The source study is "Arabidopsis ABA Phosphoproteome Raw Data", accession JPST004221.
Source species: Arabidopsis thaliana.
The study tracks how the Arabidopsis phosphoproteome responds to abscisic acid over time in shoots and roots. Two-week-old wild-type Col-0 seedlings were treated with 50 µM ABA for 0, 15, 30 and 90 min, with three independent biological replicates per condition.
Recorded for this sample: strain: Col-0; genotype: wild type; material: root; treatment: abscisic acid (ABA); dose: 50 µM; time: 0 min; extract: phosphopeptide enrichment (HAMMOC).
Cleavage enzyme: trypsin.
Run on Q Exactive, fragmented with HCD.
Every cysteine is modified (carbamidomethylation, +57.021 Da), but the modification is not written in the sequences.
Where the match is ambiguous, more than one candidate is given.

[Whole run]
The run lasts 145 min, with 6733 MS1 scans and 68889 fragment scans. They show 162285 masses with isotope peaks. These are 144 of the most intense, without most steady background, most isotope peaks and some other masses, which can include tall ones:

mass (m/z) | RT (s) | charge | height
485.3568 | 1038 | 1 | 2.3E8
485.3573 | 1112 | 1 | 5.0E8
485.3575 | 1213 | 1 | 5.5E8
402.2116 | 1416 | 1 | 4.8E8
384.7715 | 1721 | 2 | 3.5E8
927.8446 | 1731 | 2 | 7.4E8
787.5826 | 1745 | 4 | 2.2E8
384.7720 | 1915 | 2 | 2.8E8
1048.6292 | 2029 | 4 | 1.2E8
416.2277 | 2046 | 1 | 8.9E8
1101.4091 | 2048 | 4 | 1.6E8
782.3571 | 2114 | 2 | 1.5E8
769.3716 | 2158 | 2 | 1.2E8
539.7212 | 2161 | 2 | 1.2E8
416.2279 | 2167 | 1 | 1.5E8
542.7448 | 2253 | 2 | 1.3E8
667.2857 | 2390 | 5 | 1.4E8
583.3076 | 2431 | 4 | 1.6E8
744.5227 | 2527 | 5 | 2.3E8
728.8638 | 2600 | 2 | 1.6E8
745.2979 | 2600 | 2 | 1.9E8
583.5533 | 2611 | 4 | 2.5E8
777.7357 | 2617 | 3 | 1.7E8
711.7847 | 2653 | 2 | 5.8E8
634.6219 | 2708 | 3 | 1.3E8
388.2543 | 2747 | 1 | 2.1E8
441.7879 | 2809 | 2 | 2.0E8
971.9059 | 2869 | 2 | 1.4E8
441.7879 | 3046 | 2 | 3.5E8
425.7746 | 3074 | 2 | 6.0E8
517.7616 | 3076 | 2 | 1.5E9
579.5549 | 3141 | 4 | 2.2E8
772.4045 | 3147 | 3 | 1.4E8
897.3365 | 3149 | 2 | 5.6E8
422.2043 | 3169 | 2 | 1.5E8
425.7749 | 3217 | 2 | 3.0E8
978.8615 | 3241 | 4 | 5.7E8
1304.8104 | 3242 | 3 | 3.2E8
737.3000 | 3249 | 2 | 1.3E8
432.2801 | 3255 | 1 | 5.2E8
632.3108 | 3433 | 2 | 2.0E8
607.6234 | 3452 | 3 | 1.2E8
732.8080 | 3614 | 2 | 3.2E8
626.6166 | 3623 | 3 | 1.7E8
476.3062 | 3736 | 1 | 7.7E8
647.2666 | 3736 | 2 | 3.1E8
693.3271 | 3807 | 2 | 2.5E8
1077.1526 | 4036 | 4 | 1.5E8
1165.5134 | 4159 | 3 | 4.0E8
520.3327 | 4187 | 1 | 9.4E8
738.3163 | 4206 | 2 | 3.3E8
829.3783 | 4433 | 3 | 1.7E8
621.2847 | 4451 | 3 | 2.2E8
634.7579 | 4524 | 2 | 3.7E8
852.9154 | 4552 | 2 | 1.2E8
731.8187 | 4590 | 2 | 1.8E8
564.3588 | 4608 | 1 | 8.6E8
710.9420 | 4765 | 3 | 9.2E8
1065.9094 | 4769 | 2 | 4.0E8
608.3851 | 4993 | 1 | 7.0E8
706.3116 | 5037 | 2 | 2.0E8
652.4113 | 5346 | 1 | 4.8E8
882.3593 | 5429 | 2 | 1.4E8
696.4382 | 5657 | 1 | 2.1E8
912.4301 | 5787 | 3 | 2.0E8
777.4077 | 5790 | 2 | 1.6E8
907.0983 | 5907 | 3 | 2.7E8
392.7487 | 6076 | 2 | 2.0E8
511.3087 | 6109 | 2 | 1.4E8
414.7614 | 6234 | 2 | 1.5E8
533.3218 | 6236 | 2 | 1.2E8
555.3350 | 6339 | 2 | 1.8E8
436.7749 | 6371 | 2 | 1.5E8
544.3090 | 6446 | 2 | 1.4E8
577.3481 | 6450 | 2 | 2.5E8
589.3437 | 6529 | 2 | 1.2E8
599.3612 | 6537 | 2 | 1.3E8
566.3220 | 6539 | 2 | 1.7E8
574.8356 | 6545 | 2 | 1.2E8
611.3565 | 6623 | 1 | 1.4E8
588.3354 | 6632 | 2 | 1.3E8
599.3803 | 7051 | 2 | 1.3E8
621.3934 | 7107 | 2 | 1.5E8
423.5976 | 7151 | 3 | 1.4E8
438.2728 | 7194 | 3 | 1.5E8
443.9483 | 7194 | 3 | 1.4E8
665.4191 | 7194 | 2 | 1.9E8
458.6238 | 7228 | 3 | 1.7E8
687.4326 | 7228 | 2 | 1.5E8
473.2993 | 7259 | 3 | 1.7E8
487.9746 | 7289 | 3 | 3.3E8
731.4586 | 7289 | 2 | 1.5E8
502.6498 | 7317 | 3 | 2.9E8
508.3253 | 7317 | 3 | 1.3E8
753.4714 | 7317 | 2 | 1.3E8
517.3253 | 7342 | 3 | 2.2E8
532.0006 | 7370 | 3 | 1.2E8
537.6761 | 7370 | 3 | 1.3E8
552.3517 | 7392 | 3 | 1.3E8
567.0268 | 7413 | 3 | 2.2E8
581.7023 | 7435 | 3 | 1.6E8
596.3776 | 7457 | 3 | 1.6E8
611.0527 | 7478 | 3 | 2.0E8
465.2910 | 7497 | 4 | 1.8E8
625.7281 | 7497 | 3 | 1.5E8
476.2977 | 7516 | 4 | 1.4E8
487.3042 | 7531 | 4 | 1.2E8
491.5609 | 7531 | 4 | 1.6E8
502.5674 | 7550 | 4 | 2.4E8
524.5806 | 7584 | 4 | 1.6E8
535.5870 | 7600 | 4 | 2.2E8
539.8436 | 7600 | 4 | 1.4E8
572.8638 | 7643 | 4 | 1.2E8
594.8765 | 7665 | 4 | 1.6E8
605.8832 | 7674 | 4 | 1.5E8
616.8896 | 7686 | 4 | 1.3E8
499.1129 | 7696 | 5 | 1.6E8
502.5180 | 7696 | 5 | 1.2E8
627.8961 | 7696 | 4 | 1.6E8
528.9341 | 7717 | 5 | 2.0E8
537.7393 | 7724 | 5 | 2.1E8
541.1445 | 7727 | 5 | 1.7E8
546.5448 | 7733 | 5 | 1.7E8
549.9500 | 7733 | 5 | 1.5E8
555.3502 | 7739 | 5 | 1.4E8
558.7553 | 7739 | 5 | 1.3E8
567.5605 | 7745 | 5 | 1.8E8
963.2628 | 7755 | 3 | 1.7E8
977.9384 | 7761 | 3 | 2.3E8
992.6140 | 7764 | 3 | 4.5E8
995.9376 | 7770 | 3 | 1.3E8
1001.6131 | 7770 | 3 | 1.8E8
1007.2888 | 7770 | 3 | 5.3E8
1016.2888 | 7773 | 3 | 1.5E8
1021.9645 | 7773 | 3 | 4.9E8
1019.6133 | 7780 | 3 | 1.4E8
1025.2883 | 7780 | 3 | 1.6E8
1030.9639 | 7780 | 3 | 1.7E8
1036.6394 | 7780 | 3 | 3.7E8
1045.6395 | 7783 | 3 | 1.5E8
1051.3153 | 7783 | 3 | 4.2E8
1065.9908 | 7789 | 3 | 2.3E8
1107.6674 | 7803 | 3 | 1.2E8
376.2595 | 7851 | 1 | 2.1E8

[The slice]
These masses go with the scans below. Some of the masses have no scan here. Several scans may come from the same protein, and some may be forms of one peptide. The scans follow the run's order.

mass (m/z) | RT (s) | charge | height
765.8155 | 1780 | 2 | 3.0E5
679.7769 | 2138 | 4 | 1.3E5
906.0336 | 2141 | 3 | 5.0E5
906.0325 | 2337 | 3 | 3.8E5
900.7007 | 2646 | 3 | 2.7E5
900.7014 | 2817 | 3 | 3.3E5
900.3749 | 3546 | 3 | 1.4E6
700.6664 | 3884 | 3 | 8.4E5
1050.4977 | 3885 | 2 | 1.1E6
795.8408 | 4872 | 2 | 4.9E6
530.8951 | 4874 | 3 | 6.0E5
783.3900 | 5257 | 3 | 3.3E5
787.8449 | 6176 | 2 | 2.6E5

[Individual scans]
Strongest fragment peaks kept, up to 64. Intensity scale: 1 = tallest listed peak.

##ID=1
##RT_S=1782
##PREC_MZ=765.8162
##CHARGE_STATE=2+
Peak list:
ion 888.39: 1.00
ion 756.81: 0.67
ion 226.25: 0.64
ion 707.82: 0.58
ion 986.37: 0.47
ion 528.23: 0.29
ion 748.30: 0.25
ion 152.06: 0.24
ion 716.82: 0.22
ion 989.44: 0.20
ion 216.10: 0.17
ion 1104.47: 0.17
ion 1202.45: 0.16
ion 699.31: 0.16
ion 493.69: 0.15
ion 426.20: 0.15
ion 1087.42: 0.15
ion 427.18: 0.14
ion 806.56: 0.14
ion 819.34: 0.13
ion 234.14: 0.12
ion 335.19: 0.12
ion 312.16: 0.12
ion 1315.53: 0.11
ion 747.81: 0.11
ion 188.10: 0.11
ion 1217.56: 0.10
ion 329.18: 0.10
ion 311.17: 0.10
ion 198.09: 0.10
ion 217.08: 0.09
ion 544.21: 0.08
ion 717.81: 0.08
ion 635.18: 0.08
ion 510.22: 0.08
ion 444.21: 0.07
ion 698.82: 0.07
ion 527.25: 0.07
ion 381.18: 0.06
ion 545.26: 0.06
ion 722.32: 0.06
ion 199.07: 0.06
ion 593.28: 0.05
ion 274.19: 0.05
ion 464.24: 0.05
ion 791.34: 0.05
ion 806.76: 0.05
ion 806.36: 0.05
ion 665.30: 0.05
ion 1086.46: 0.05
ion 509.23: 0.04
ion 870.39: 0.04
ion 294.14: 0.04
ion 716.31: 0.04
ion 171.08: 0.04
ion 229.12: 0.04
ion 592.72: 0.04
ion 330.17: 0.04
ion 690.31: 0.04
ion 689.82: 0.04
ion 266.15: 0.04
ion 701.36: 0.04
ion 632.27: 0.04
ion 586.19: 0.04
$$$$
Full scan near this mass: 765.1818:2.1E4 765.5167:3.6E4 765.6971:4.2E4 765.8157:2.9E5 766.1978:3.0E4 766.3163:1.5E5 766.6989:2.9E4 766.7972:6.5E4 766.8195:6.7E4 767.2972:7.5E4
First choice: QSLDTPS(ph)EEETSK, very strong, 99%
Protein: Similarity to heat shock protein (Q9FND5)
Fragment assignments:
  188.10 a2
  198.09 b2-H2O
  199.07 b2-NH3
  216.10 b2
  217.08 DT internal
  229.12 LD internal
  234.14 y2
  311.17 b3-H2O
  312.16 b3-NH3
  329.18 b3
  330.17 LDT internal
  335.19 y3
  426.20 b4-H2O
  427.18 b4-NH3
  444.21 b4
  464.24 y4
  493.69 y8^2
  527.25 b5-H2O
  528.23 b5-NH3
  544.21 y9^2
  545.26 b5
  592.72 y10-H2O^2
  593.28 y5
  716.82 precursor-H3PO4^2
  722.32 y6
  756.81 precursor-H2O^2
  791.34 y7-H3PO4
  888.39 y8-H3PO4
  986.37 y8
  989.44 y9-H3PO4
  1087.42 y9
  1104.47 y10-H3PO4
  1202.45 y10
  1217.56 y11-H3PO4
  1315.53 y11

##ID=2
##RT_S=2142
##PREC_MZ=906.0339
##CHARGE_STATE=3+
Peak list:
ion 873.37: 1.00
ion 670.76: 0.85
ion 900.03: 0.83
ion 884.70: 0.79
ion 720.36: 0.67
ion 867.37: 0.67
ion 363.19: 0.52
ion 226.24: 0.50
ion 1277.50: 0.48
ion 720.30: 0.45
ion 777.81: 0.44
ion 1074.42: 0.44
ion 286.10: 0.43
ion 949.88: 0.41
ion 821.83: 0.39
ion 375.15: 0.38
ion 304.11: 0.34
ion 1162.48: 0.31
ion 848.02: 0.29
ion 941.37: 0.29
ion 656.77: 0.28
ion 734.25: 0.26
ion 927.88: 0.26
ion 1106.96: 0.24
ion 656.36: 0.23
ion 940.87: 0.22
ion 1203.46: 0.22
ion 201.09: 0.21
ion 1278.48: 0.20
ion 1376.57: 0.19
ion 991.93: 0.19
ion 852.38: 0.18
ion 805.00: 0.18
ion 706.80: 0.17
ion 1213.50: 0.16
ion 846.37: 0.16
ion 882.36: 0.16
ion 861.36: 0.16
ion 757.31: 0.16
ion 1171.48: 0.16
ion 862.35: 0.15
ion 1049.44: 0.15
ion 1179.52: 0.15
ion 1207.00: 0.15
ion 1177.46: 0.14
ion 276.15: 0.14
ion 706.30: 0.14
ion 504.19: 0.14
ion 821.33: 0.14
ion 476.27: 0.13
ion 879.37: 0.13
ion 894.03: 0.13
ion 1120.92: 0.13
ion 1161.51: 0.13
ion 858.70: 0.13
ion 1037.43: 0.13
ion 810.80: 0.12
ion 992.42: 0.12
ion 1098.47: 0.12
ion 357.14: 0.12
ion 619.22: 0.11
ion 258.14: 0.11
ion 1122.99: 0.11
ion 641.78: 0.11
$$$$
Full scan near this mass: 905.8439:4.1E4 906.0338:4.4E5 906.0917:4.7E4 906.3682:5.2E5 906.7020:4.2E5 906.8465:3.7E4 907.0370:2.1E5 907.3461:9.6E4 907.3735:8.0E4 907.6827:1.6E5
First choice: SSEAEDDKPDEHVDSSTS(ph)PM(ox)LSEK, strong, 85%; SSEAEDDKPDEHVDSS(ph)TSPM(ox)LSEK, very weak, 10%; SSEAEDDKPDEHVDSST(ph)SPM(ox)LSEK, very weak, 5%
Same sequence; the site is what is uncertain.
Protein: Similarity to heat shock protein (Q9FND5)
Fragment assignments for the first candidate:
  201.09 EA internal
  258.14 y2-H2O
  276.15 y2
  286.10 b3-H2O
  304.11 b3
  357.14 b4-H2O
  363.19 y3
  375.15 b4
  476.27 y4
  504.19 b5
  619.22 b6
  656.36 y6-CH4SO
  670.76 b12^2
  720.30 b13^2
  720.36 y6
  734.25 b7
  757.31 y13^2
  777.81 b14^2
  805.00 y21^3
  821.33 b15^2
  821.83 y14^2
  848.02 y22^3
  862.35 b8
  873.37 precursor-H3PO4^3
  884.70 precursor-CH4SO^3
  900.03 precursor-H2O^3
  927.88 y16^2
  941.37 b9-H2O
  949.88 b18-H3PO4^2
  991.93 y17^2
  1049.44 y18^2
  1074.42 b10
  1098.47 y10-CH4SO
  1106.96 y19^2
  1120.92 b20^2
  1162.48 y10
  1171.48 y20^2
  1177.46 b21^2
  1179.52 y11-H3PO4
  1203.46 b11
  1207.00 y21^2
  1213.50 y11-CH4SO
  1277.50 y11
  1376.57 y12

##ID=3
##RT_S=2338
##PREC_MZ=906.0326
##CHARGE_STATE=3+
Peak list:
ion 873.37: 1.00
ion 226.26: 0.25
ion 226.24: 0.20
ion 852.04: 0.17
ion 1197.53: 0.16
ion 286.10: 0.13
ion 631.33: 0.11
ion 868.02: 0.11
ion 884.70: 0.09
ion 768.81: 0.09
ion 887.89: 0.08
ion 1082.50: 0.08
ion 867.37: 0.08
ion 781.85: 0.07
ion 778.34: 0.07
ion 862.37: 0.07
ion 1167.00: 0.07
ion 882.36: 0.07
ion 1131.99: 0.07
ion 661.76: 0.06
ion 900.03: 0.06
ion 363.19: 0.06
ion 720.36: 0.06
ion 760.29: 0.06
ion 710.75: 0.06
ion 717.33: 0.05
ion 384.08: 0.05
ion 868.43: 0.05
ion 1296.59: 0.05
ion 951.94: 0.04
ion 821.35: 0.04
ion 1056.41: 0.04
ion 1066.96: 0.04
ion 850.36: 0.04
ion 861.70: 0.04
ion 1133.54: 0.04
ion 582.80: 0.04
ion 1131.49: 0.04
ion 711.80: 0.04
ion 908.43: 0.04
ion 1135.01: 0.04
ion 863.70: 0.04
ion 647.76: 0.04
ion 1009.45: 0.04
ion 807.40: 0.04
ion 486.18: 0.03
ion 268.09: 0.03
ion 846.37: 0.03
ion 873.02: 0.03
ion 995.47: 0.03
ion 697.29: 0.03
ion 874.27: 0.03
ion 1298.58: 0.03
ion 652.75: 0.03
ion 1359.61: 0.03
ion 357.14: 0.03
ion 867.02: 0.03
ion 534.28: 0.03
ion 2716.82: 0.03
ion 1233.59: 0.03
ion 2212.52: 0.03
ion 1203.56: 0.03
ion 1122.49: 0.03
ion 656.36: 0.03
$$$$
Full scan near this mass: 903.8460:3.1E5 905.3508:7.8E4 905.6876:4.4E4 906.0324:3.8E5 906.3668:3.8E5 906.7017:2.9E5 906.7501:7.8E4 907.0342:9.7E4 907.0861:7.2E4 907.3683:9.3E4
First choice: S(ph)SEAEDDKPDEHVDSSTSPM(ox)LSEK, weak, 55%; SS(ph)EAEDDKPDEHVDSSTSPM(ox)LSEK, weak, 45%
Same sequence; the site is what is uncertain.
Protein: Similarity to heat shock protein (Q9FND5)
Fragment assignments for the first candidate:
  286.10 b3-H3PO4
  357.14 b4-H3PO4
  363.19 y3
  384.08 b3
  486.18 b5-H3PO4
  656.36 y6-CH4SO
  661.76 b12-H3PO4^2
  710.75 b12^2
  717.33 y13^2
  720.36 y6
  760.29 b13^2
  768.81 b14-H3PO4^2
  778.34 y21^3
  781.85 y14^2
  807.40 y7
  821.35 y22^3
  850.36 y23^3
  873.37 precursor-H3PO4^3
  884.70 precursor-CH4SO^3
  887.89 y16^2
  900.03 precursor-H2O^3
  908.43 y8
  951.94 y17^2
  995.47 y9
  1009.45 y18^2
  1056.41 b10-H3PO4
  1066.96 y19^2
  1082.50 y10
  1122.49 y20-H2O^2
  1131.49 y20^2
  1131.99 y20^2 iso1
  1133.54 y11-CH4SO
  1135.01 y21-CH4SO^2
  1167.00 y21^2
  1197.53 y11
  1296.59 y12

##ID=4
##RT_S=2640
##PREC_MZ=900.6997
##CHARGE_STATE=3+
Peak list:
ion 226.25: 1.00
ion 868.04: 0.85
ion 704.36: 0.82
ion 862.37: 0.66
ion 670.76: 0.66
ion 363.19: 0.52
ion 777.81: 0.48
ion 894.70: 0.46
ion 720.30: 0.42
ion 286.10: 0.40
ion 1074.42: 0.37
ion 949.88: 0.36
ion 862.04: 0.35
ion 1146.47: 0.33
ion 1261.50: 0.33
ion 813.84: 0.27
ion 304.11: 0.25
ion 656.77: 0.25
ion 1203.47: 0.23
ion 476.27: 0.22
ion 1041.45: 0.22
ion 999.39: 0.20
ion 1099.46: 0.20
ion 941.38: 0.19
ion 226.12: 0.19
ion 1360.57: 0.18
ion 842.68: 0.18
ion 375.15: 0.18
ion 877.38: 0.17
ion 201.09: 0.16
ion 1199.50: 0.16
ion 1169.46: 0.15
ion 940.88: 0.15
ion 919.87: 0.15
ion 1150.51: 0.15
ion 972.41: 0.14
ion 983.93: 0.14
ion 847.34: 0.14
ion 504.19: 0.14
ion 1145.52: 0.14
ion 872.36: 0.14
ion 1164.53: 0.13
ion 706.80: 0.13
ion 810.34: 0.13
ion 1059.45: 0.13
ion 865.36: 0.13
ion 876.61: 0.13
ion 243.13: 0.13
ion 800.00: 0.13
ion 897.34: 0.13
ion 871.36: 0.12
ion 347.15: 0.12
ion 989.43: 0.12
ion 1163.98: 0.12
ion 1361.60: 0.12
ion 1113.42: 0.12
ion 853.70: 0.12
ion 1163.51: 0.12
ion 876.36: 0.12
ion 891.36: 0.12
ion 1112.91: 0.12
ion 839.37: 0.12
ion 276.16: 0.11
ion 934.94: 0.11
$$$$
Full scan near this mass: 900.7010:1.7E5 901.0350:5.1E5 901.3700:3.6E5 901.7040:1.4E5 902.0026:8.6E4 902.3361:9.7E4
Relative to scan 2, the neutral mass is about 16.00 Da lighter. Recurring here: that scan's b10, b11, b12^2, b13^2, b14^2, y2, y3 and y4. Shifted by that mass, divided by the ion's charge: scan 2's b20^2 to 1112.91, b21^2 to 1169.46, y6 to 704.36, y10 to 1146.47, y11 to 1261.50.
First choice: SSEAEDDKPDEHVDSSTS(ph)PMLSEK, strong, 95%
Protein: Similarity to heat shock protein (Q9FND5)
Fragment assignments:
  201.09 EA internal
  276.16 y2
  286.10 b3-H2O
  304.11 b3
  347.15 a4
  363.19 y3
  375.15 b4
  476.27 y4
  504.19 b5
  670.76 b12^2
  704.36 y6
  720.30 b13^2
  777.81 b14^2
  813.84 y14^2
  842.68 y22^3
  868.04 precursor-H3PO4^3
  871.36 y7
  872.36 y7 iso1
  894.70 precursor-H2O^3
  919.87 y16^2
  934.94 y17-H3PO4^2
  941.38 b9-H2O
  949.88 b18-H3PO4^2
  972.41 y8
  983.93 y17^2
  1041.45 y18^2
  1059.45 y9
  1074.42 b10
  1112.91 b20^2
  1146.47 y10
  1163.51 y11-H3PO4
  1163.98 b22-H3PO4^2
  1169.46 b21^2
  1203.47 b11
  1261.50 y11
  1360.57 y12

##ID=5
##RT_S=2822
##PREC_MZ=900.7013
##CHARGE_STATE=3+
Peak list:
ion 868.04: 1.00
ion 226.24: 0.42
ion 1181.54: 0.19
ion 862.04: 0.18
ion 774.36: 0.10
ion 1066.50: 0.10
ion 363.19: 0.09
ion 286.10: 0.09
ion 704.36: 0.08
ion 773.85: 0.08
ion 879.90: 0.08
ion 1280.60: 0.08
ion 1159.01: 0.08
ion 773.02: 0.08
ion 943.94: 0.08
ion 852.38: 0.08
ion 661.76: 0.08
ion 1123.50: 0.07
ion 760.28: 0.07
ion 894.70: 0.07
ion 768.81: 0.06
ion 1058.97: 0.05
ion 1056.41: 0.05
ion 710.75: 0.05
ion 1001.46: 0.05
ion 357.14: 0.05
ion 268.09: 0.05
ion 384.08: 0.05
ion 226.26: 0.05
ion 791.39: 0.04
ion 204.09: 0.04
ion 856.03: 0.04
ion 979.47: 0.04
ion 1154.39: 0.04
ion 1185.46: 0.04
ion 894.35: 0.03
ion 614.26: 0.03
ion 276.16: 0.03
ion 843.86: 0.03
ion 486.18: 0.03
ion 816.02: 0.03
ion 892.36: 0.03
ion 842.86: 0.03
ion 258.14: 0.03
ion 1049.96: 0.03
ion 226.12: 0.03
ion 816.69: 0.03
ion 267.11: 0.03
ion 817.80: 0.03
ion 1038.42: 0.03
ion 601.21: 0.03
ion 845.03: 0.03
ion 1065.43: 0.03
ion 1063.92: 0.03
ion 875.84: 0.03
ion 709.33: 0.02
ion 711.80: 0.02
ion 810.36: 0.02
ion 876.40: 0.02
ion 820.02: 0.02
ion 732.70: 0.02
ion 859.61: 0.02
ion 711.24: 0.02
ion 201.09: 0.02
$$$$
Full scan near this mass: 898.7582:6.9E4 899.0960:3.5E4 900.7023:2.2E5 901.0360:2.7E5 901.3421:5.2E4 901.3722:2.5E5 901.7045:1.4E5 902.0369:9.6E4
Same precursor as scan 4, but 3 min later. A modification may sit on another residue here, which would move the fragments between the two sites. Recurring here: that scan's y2, y3 and y6.
First choice: S(ph)SEAEDDKPDEHVDSSTSPMLSEK, weak, 50%; SS(ph)EAEDDKPDEHVDSSTSPMLSEK, weak, 45%
Same sequence; the site is what is uncertain.
Protein: Similarity to heat shock protein (Q9FND5)
Fragment assignments for the first candidate:
  201.09 EA internal
  258.14 y2-H2O
  267.11 EH internal
  276.16 y2
  286.10 b3-H3PO4
  357.14 b4-H3PO4
  363.19 y3
  384.08 b3
  486.18 b5-H3PO4
  601.21 b6-H3PO4
  661.76 b12-H3PO4^2
  704.36 y6
  709.33 y13^2
  710.75 b12^2
  760.28 b13^2
  768.81 b14-H3PO4^2
  773.85 y14^2
  774.36 y14^2 iso1
  791.39 y7
  816.02 y22^3
  817.80 b14^2
  845.03 y23^3
  868.04 precursor-H3PO4^3
  879.90 y16^2
  894.70 precursor-H2O^3
  943.94 y17^2
  979.47 y9
  1001.46 y18^2
  1049.96 y19-H2O^2
  1056.41 b10-H3PO4
  1058.97 y19^2
  1063.92 b20-H3PO4^2
  1066.50 y10
  1123.50 y20^2
  1154.39 b10
  1159.01 y21^2
  1181.54 y11
  1185.46 b11-H3PO4
  1280.60 y12

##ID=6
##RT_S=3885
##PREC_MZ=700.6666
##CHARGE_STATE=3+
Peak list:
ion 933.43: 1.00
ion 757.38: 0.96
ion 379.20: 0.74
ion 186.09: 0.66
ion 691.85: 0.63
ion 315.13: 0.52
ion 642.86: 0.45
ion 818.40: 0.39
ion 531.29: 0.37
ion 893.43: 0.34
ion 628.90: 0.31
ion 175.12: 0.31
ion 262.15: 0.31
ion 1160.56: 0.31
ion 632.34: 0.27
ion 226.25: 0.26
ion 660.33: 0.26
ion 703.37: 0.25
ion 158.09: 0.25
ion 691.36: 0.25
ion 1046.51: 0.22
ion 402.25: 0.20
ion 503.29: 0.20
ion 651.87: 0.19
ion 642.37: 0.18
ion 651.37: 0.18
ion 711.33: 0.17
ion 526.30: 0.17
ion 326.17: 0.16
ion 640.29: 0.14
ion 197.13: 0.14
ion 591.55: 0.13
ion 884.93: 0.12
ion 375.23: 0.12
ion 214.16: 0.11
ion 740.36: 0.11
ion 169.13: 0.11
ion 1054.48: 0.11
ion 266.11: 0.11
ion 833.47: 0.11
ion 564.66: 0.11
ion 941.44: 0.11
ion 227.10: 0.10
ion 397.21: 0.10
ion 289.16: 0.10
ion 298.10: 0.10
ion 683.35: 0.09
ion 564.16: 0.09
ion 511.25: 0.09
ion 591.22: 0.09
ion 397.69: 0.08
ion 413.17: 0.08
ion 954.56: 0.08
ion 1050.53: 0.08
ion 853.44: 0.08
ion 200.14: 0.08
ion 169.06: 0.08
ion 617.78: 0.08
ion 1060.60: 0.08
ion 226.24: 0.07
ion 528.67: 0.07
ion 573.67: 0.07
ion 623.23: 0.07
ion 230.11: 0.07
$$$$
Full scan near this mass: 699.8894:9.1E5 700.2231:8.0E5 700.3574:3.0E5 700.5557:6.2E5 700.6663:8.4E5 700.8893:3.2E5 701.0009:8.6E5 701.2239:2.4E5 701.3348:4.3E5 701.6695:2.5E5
First choice: NAEPVEATQNLDDAEQISR, very strong, 99%
Protein: Similarity to heat shock protein (Q9FND5)
Fragment assignments:
  158.09 a2
  169.06 b2-NH3
  169.13 PV-CO internal
  175.12 y1
  186.09 b2
  197.13 PV internal
  227.10 EP internal
  230.11 TQ internal
  262.15 y2
  298.10 b3-NH3
  315.13 b3
  326.17 EPV internal
  375.23 y3
  397.21 AEPV internal
  503.29 y4
  511.25 b5
  632.34 y5
  640.29 b6
  703.37 y6
  711.33 b7
  818.40 y7
  884.93 y16-NH3^2
  893.43 y16^2
  933.43 y8
  1046.51 y9
  1054.48 b10
  1160.56 y10

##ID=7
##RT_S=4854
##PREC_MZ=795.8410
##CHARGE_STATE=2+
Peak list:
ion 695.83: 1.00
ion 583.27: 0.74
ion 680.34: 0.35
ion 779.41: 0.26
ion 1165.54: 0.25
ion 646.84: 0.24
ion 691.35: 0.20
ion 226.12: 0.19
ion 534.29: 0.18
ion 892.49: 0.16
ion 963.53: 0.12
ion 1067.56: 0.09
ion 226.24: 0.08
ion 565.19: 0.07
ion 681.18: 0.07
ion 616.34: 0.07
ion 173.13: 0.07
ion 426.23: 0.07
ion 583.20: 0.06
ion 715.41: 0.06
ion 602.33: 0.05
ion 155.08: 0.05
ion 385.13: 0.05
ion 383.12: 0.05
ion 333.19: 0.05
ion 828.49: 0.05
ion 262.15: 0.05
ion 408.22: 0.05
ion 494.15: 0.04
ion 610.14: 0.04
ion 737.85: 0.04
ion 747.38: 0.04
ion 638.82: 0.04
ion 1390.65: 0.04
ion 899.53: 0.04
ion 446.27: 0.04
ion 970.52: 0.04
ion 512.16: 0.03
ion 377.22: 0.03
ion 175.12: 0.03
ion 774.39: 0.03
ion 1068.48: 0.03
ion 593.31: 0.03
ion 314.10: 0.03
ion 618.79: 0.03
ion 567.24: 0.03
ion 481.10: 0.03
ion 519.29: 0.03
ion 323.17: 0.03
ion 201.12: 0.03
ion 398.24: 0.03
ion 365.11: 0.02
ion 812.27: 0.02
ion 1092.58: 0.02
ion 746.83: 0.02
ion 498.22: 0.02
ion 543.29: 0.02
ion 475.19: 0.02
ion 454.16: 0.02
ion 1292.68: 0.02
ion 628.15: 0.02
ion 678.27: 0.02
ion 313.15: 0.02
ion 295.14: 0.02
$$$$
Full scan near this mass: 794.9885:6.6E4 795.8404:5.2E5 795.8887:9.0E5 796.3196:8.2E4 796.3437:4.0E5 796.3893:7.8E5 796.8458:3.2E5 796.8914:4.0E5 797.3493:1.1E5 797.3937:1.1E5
First choice: ESS(ph)DEALVSM(ox)LASR, moderate, 80%; ES(ph)SDEALVSM(ox)LASR, very weak, 15%
Same sequence; the site is what is uncertain.
Protein: Similarity to heat shock protein (Q9FND5)
Fragment assignments for the first candidate:
  175.12 y1
  262.15 y2
  333.19 y3
  446.27 y4
  481.10 b4-H2O
  593.31 y5
  610.14 b5-H2O
  616.34 y6-CH4SO
  628.15 b5
  638.82 y12-H3PO4^2
  680.34 y6
  681.18 b6-H2O
  715.41 y7-CH4SO
  779.41 y7
  812.27 b7
  828.49 y8-CH4SO
  892.49 y8
  899.53 y9-CH4SO
  963.53 y9
  1092.58 y10

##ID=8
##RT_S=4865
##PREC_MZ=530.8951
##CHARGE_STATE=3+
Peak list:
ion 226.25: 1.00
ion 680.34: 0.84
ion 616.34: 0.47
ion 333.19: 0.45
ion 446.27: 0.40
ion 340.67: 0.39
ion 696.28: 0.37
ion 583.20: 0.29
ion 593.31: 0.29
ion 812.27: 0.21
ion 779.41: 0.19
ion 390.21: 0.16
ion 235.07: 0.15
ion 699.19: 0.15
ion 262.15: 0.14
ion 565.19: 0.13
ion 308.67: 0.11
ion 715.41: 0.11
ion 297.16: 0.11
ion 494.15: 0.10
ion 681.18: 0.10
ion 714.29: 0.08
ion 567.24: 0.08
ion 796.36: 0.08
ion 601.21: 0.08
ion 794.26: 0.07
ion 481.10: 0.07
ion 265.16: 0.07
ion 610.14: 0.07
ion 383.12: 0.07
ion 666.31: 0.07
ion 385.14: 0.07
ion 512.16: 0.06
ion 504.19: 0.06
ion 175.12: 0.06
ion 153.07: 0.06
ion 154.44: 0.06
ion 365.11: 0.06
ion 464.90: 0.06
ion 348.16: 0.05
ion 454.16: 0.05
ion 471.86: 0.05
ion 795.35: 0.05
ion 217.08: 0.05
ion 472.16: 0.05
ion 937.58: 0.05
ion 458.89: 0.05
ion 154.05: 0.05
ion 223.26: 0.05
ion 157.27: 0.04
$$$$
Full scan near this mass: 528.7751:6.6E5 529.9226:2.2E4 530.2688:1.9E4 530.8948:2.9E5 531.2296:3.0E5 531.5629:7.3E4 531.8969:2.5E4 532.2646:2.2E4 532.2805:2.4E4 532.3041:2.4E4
First choice: ESS(ph)DEALVSM(ox)LASR, moderate, 70%; ES(ph)SDEALVSM(ox)LASR, very weak, 25%
Same sequence; the site is what is uncertain.
Protein: Similarity to heat shock protein (Q9FND5)
Fragment assignments for the first candidate:
  175.12 y1
  217.08 b2
  235.07 SM(ox) internal
  262.15 y2
  265.16 y5-CH4SO^2
  297.16 y5^2
  308.67 y6-CH4SO^2
  333.19 y3
  340.67 y6^2
  348.16 SM(ox)L internal
  390.21 y7^2
  446.27 y4
  481.10 b4-H2O
  593.31 y5
  601.21 b6-H3PO4
  610.14 b5-H2O
  616.34 y6-CH4SO
  680.34 y6
  681.18 b6-H2O
  699.19 b6
  714.29 b7-H3PO4
  715.41 y7-CH4SO
  779.41 y7
  794.26 b7-H2O
  812.27 b7

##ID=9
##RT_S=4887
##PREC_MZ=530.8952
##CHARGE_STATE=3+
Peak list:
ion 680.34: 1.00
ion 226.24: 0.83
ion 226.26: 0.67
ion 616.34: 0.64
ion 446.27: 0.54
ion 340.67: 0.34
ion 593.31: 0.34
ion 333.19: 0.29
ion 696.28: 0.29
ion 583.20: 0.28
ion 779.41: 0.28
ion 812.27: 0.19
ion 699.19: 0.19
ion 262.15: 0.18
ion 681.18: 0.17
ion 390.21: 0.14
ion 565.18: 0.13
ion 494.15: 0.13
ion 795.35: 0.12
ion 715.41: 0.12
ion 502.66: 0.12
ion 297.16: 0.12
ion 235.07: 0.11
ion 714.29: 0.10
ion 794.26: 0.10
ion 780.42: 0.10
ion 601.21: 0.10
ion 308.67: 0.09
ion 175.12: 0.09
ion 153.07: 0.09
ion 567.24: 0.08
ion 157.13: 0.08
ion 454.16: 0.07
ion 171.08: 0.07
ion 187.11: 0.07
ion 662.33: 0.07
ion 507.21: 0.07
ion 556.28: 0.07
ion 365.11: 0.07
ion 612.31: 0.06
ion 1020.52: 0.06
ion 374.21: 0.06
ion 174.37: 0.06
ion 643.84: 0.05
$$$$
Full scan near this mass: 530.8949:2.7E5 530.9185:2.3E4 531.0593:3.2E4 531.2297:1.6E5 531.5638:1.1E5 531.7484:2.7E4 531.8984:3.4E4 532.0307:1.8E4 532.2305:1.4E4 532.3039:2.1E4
First choice: ES(ph)SDEALVSM(ox)LASR, weak, 50%; ESS(ph)DEALVSM(ox)LASR, weak, 50%
Same sequence; the site is what is uncertain.
Protein: Similarity to heat shock protein (Q9FND5)
Fragment assignments for the first candidate:
  175.12 y1
  187.11 VS internal
  235.07 SM(ox) internal
  262.15 y2
  297.16 y5^2
  308.67 y6-CH4SO^2
  333.19 y3
  340.67 y6^2
  390.21 y7^2
  446.27 y4
  593.31 y5
  601.21 b6-H3PO4
  616.34 y6-CH4SO
  662.33 y6-H2O
  680.34 y6
  681.18 b6-H2O
  699.19 b6
  714.29 b7-H3PO4
  715.41 y7-CH4SO
  779.41 y7
  794.26 b7-H2O
  812.27 b7

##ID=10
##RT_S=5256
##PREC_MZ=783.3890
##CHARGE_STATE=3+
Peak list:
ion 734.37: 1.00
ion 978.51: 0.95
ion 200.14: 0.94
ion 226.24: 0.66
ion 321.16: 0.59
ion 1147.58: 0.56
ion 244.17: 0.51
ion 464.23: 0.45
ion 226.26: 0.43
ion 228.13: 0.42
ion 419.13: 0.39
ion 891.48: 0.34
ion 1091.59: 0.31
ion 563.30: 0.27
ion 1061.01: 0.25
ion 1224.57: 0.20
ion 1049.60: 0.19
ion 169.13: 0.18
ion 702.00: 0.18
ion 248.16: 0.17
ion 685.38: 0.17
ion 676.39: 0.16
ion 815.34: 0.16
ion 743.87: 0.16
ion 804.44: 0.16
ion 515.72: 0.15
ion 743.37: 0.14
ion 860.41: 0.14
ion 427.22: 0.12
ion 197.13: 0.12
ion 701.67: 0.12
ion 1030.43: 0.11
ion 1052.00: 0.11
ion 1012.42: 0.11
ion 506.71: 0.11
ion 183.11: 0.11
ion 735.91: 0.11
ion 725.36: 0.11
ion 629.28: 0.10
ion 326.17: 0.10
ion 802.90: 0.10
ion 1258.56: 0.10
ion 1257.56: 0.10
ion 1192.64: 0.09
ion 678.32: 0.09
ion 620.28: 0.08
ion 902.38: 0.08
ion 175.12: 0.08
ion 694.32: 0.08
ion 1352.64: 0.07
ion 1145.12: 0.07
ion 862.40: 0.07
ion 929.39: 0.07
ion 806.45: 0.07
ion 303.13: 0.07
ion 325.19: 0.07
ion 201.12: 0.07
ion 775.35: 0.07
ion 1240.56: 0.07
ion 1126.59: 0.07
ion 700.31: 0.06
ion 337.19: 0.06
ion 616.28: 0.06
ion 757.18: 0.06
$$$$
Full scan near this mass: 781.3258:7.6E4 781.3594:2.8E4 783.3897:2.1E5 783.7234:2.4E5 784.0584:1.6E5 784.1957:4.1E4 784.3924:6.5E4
First choice: NLPVETSDADNTLSSQLVSETK, very strong, 99%
Protein: Similarity to heat shock protein (Q9FND5)
Fragment assignments:
  200.14 a2
  228.13 b2
  248.16 y2
  303.13 SSQ internal
  325.19 b3
  326.17 PVE internal
  427.22 PVET internal
  464.23 y4
  563.30 y5
  629.28 PVETSD internal
  676.39 y6
  804.44 y7
  891.48 y8
  978.51 y9
  1052.00 y20-H2O^2
  1061.01 y20^2
  1091.59 y10
  1192.64 y11
  1257.56 b12
  1258.56 b12 iso1
  1352.64 b13-H2O

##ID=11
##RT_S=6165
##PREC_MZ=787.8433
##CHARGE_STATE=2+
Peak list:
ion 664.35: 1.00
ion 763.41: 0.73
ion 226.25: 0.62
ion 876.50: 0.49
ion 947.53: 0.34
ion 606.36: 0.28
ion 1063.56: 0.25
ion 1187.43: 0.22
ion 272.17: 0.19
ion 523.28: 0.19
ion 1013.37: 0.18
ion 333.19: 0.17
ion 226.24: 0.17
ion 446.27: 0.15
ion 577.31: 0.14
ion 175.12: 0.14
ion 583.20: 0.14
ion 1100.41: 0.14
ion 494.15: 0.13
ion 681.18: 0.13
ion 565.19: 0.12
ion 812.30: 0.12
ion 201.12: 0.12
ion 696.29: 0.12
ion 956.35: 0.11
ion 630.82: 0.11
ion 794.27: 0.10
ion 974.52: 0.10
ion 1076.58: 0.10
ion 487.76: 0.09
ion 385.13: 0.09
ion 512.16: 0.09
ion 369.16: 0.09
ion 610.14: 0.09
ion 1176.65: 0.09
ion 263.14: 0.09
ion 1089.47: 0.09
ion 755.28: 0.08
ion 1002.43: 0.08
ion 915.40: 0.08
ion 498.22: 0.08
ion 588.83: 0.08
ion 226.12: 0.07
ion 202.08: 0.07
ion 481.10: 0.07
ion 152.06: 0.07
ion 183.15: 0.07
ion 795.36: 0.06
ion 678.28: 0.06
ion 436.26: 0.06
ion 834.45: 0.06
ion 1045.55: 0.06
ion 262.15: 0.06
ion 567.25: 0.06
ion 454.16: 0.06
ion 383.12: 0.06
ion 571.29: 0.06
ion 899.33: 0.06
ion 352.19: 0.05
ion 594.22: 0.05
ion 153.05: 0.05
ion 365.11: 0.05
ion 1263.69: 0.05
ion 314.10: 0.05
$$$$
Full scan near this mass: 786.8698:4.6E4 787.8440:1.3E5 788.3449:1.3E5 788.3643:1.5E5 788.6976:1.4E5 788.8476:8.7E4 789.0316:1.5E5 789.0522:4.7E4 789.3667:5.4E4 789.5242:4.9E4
First choice: ESS(ph)DEALVSMLASR, moderate, 70%; ES(ph)SDEALVSMLASR, very weak, 30%
Same sequence; the site is what is uncertain.
Protein: Similarity to heat shock protein (Q9FND5)
Fragment assignments for the first candidate:
  175.12 y1
  262.15 y2
  333.19 y3
  446.27 y4
  481.10 b4-H2O
  577.31 y5
  610.14 b5-H2O
  630.82 y12-H3PO4^2
  664.35 y6
  681.18 b6-H2O
  763.41 y7
  794.27 b7-H2O
  876.50 y8
  947.53 y9
  1076.58 y10

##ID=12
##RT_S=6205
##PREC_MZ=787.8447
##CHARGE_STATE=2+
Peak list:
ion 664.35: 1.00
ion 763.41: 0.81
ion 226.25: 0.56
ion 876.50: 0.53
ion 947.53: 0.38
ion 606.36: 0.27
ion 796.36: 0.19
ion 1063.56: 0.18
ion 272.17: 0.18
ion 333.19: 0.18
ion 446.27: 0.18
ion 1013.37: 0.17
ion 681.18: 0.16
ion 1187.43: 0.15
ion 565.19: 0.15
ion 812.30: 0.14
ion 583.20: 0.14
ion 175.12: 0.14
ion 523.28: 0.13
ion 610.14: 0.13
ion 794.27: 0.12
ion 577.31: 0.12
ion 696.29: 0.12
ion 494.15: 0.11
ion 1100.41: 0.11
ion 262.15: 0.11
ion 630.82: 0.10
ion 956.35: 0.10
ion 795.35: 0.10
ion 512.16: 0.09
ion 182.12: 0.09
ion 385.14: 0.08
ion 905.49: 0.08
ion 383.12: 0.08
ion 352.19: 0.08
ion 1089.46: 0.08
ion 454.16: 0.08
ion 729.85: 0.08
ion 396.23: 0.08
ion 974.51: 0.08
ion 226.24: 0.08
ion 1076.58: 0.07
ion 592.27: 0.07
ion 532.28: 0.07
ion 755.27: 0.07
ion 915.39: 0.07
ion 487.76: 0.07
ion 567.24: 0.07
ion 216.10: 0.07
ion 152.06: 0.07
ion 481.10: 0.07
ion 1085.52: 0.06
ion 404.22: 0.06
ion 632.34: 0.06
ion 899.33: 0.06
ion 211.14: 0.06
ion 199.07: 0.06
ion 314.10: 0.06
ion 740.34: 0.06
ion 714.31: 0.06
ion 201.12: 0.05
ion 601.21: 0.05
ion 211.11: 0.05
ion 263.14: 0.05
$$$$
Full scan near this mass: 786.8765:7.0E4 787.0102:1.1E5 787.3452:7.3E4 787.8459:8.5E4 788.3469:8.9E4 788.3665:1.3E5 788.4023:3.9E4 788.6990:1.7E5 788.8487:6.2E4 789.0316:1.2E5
First choice: ESS(ph)DEALVSMLASR, weak, 55%; ES(ph)SDEALVSMLASR, weak, 40%
Same sequence; the site is what is uncertain.
Protein: Similarity to heat shock protein (Q9FND5)
Fragment assignments for the first candidate:
  175.12 y1
  199.07 b2-H2O
  262.15 y2
  333.19 y3
  446.27 y4
  481.10 b4-H2O
  577.31 y5
  601.21 b6-H3PO4
  610.14 b5-H2O
  630.82 y12-H3PO4^2
  664.35 y6
  681.18 b6-H2O
  714.31 y13-H2O^2
  763.41 y7
  794.27 b7-H2O
  876.50 y8
  947.53 y9
  1076.58 y10

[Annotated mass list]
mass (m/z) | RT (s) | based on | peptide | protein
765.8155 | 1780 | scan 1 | QSLDTPS(ph)EEETSK | Similarity to heat shock protein (Q9FND5)
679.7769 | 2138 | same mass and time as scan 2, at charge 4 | SSEAEDDKPDEHVDSSTS(ph)PM(ox)LSEK (site uncertain) | Similarity to heat shock protein (Q9FND5)
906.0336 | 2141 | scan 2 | SSEAEDDKPDEHVDSSTS(ph)PM(ox)LSEK (site uncertain) | Similarity to heat shock protein (Q9FND5)
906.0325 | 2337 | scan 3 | S(ph)SEAEDDKPDEHVDSSTSPM(ox)LSEK (site uncertain) | Similarity to heat shock protein (Q9FND5)
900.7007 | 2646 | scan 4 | SSEAEDDKPDEHVDSSTS(ph)PMLSEK | Similarity to heat shock protein (Q9FND5)
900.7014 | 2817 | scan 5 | S(ph)SEAEDDKPDEHVDSSTSPMLSEK (site uncertain) | Similarity to heat shock protein (Q9FND5)
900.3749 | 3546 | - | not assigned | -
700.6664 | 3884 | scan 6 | NAEPVEATQNLDDAEQISR | Similarity to heat shock protein (Q9FND5)
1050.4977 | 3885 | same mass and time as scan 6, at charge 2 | NAEPVEATQNLDDAEQISR | Similarity to heat shock protein (Q9FND5)
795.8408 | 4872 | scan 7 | ESS(ph)DEALVSM(ox)LASR (site uncertain) | Similarity to heat shock protein (Q9FND5)
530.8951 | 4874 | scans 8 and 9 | ESS(ph)DEALVSM(ox)LASR (site uncertain) | Similarity to heat shock protein (Q9FND5)
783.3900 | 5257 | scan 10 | NLPVETSDADNTLSSQLVSETK | Similarity to heat shock protein (Q9FND5)
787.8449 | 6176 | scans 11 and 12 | ESS(ph)DEALVSMLASR (site uncertain) | Similarity to heat shock protein (Q9FND5)

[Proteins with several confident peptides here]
- Scans 1, 2, 3, 4, 5, 6, 7, 8, 9, 10, 11 and 12: 5 peptides of Similarity to heat shock protein (Q9FND5). These scans cover residues 1256-1274, 1516-1528, 1752-1775, 1878-1899 and 1918-1931 of its 2910 residues.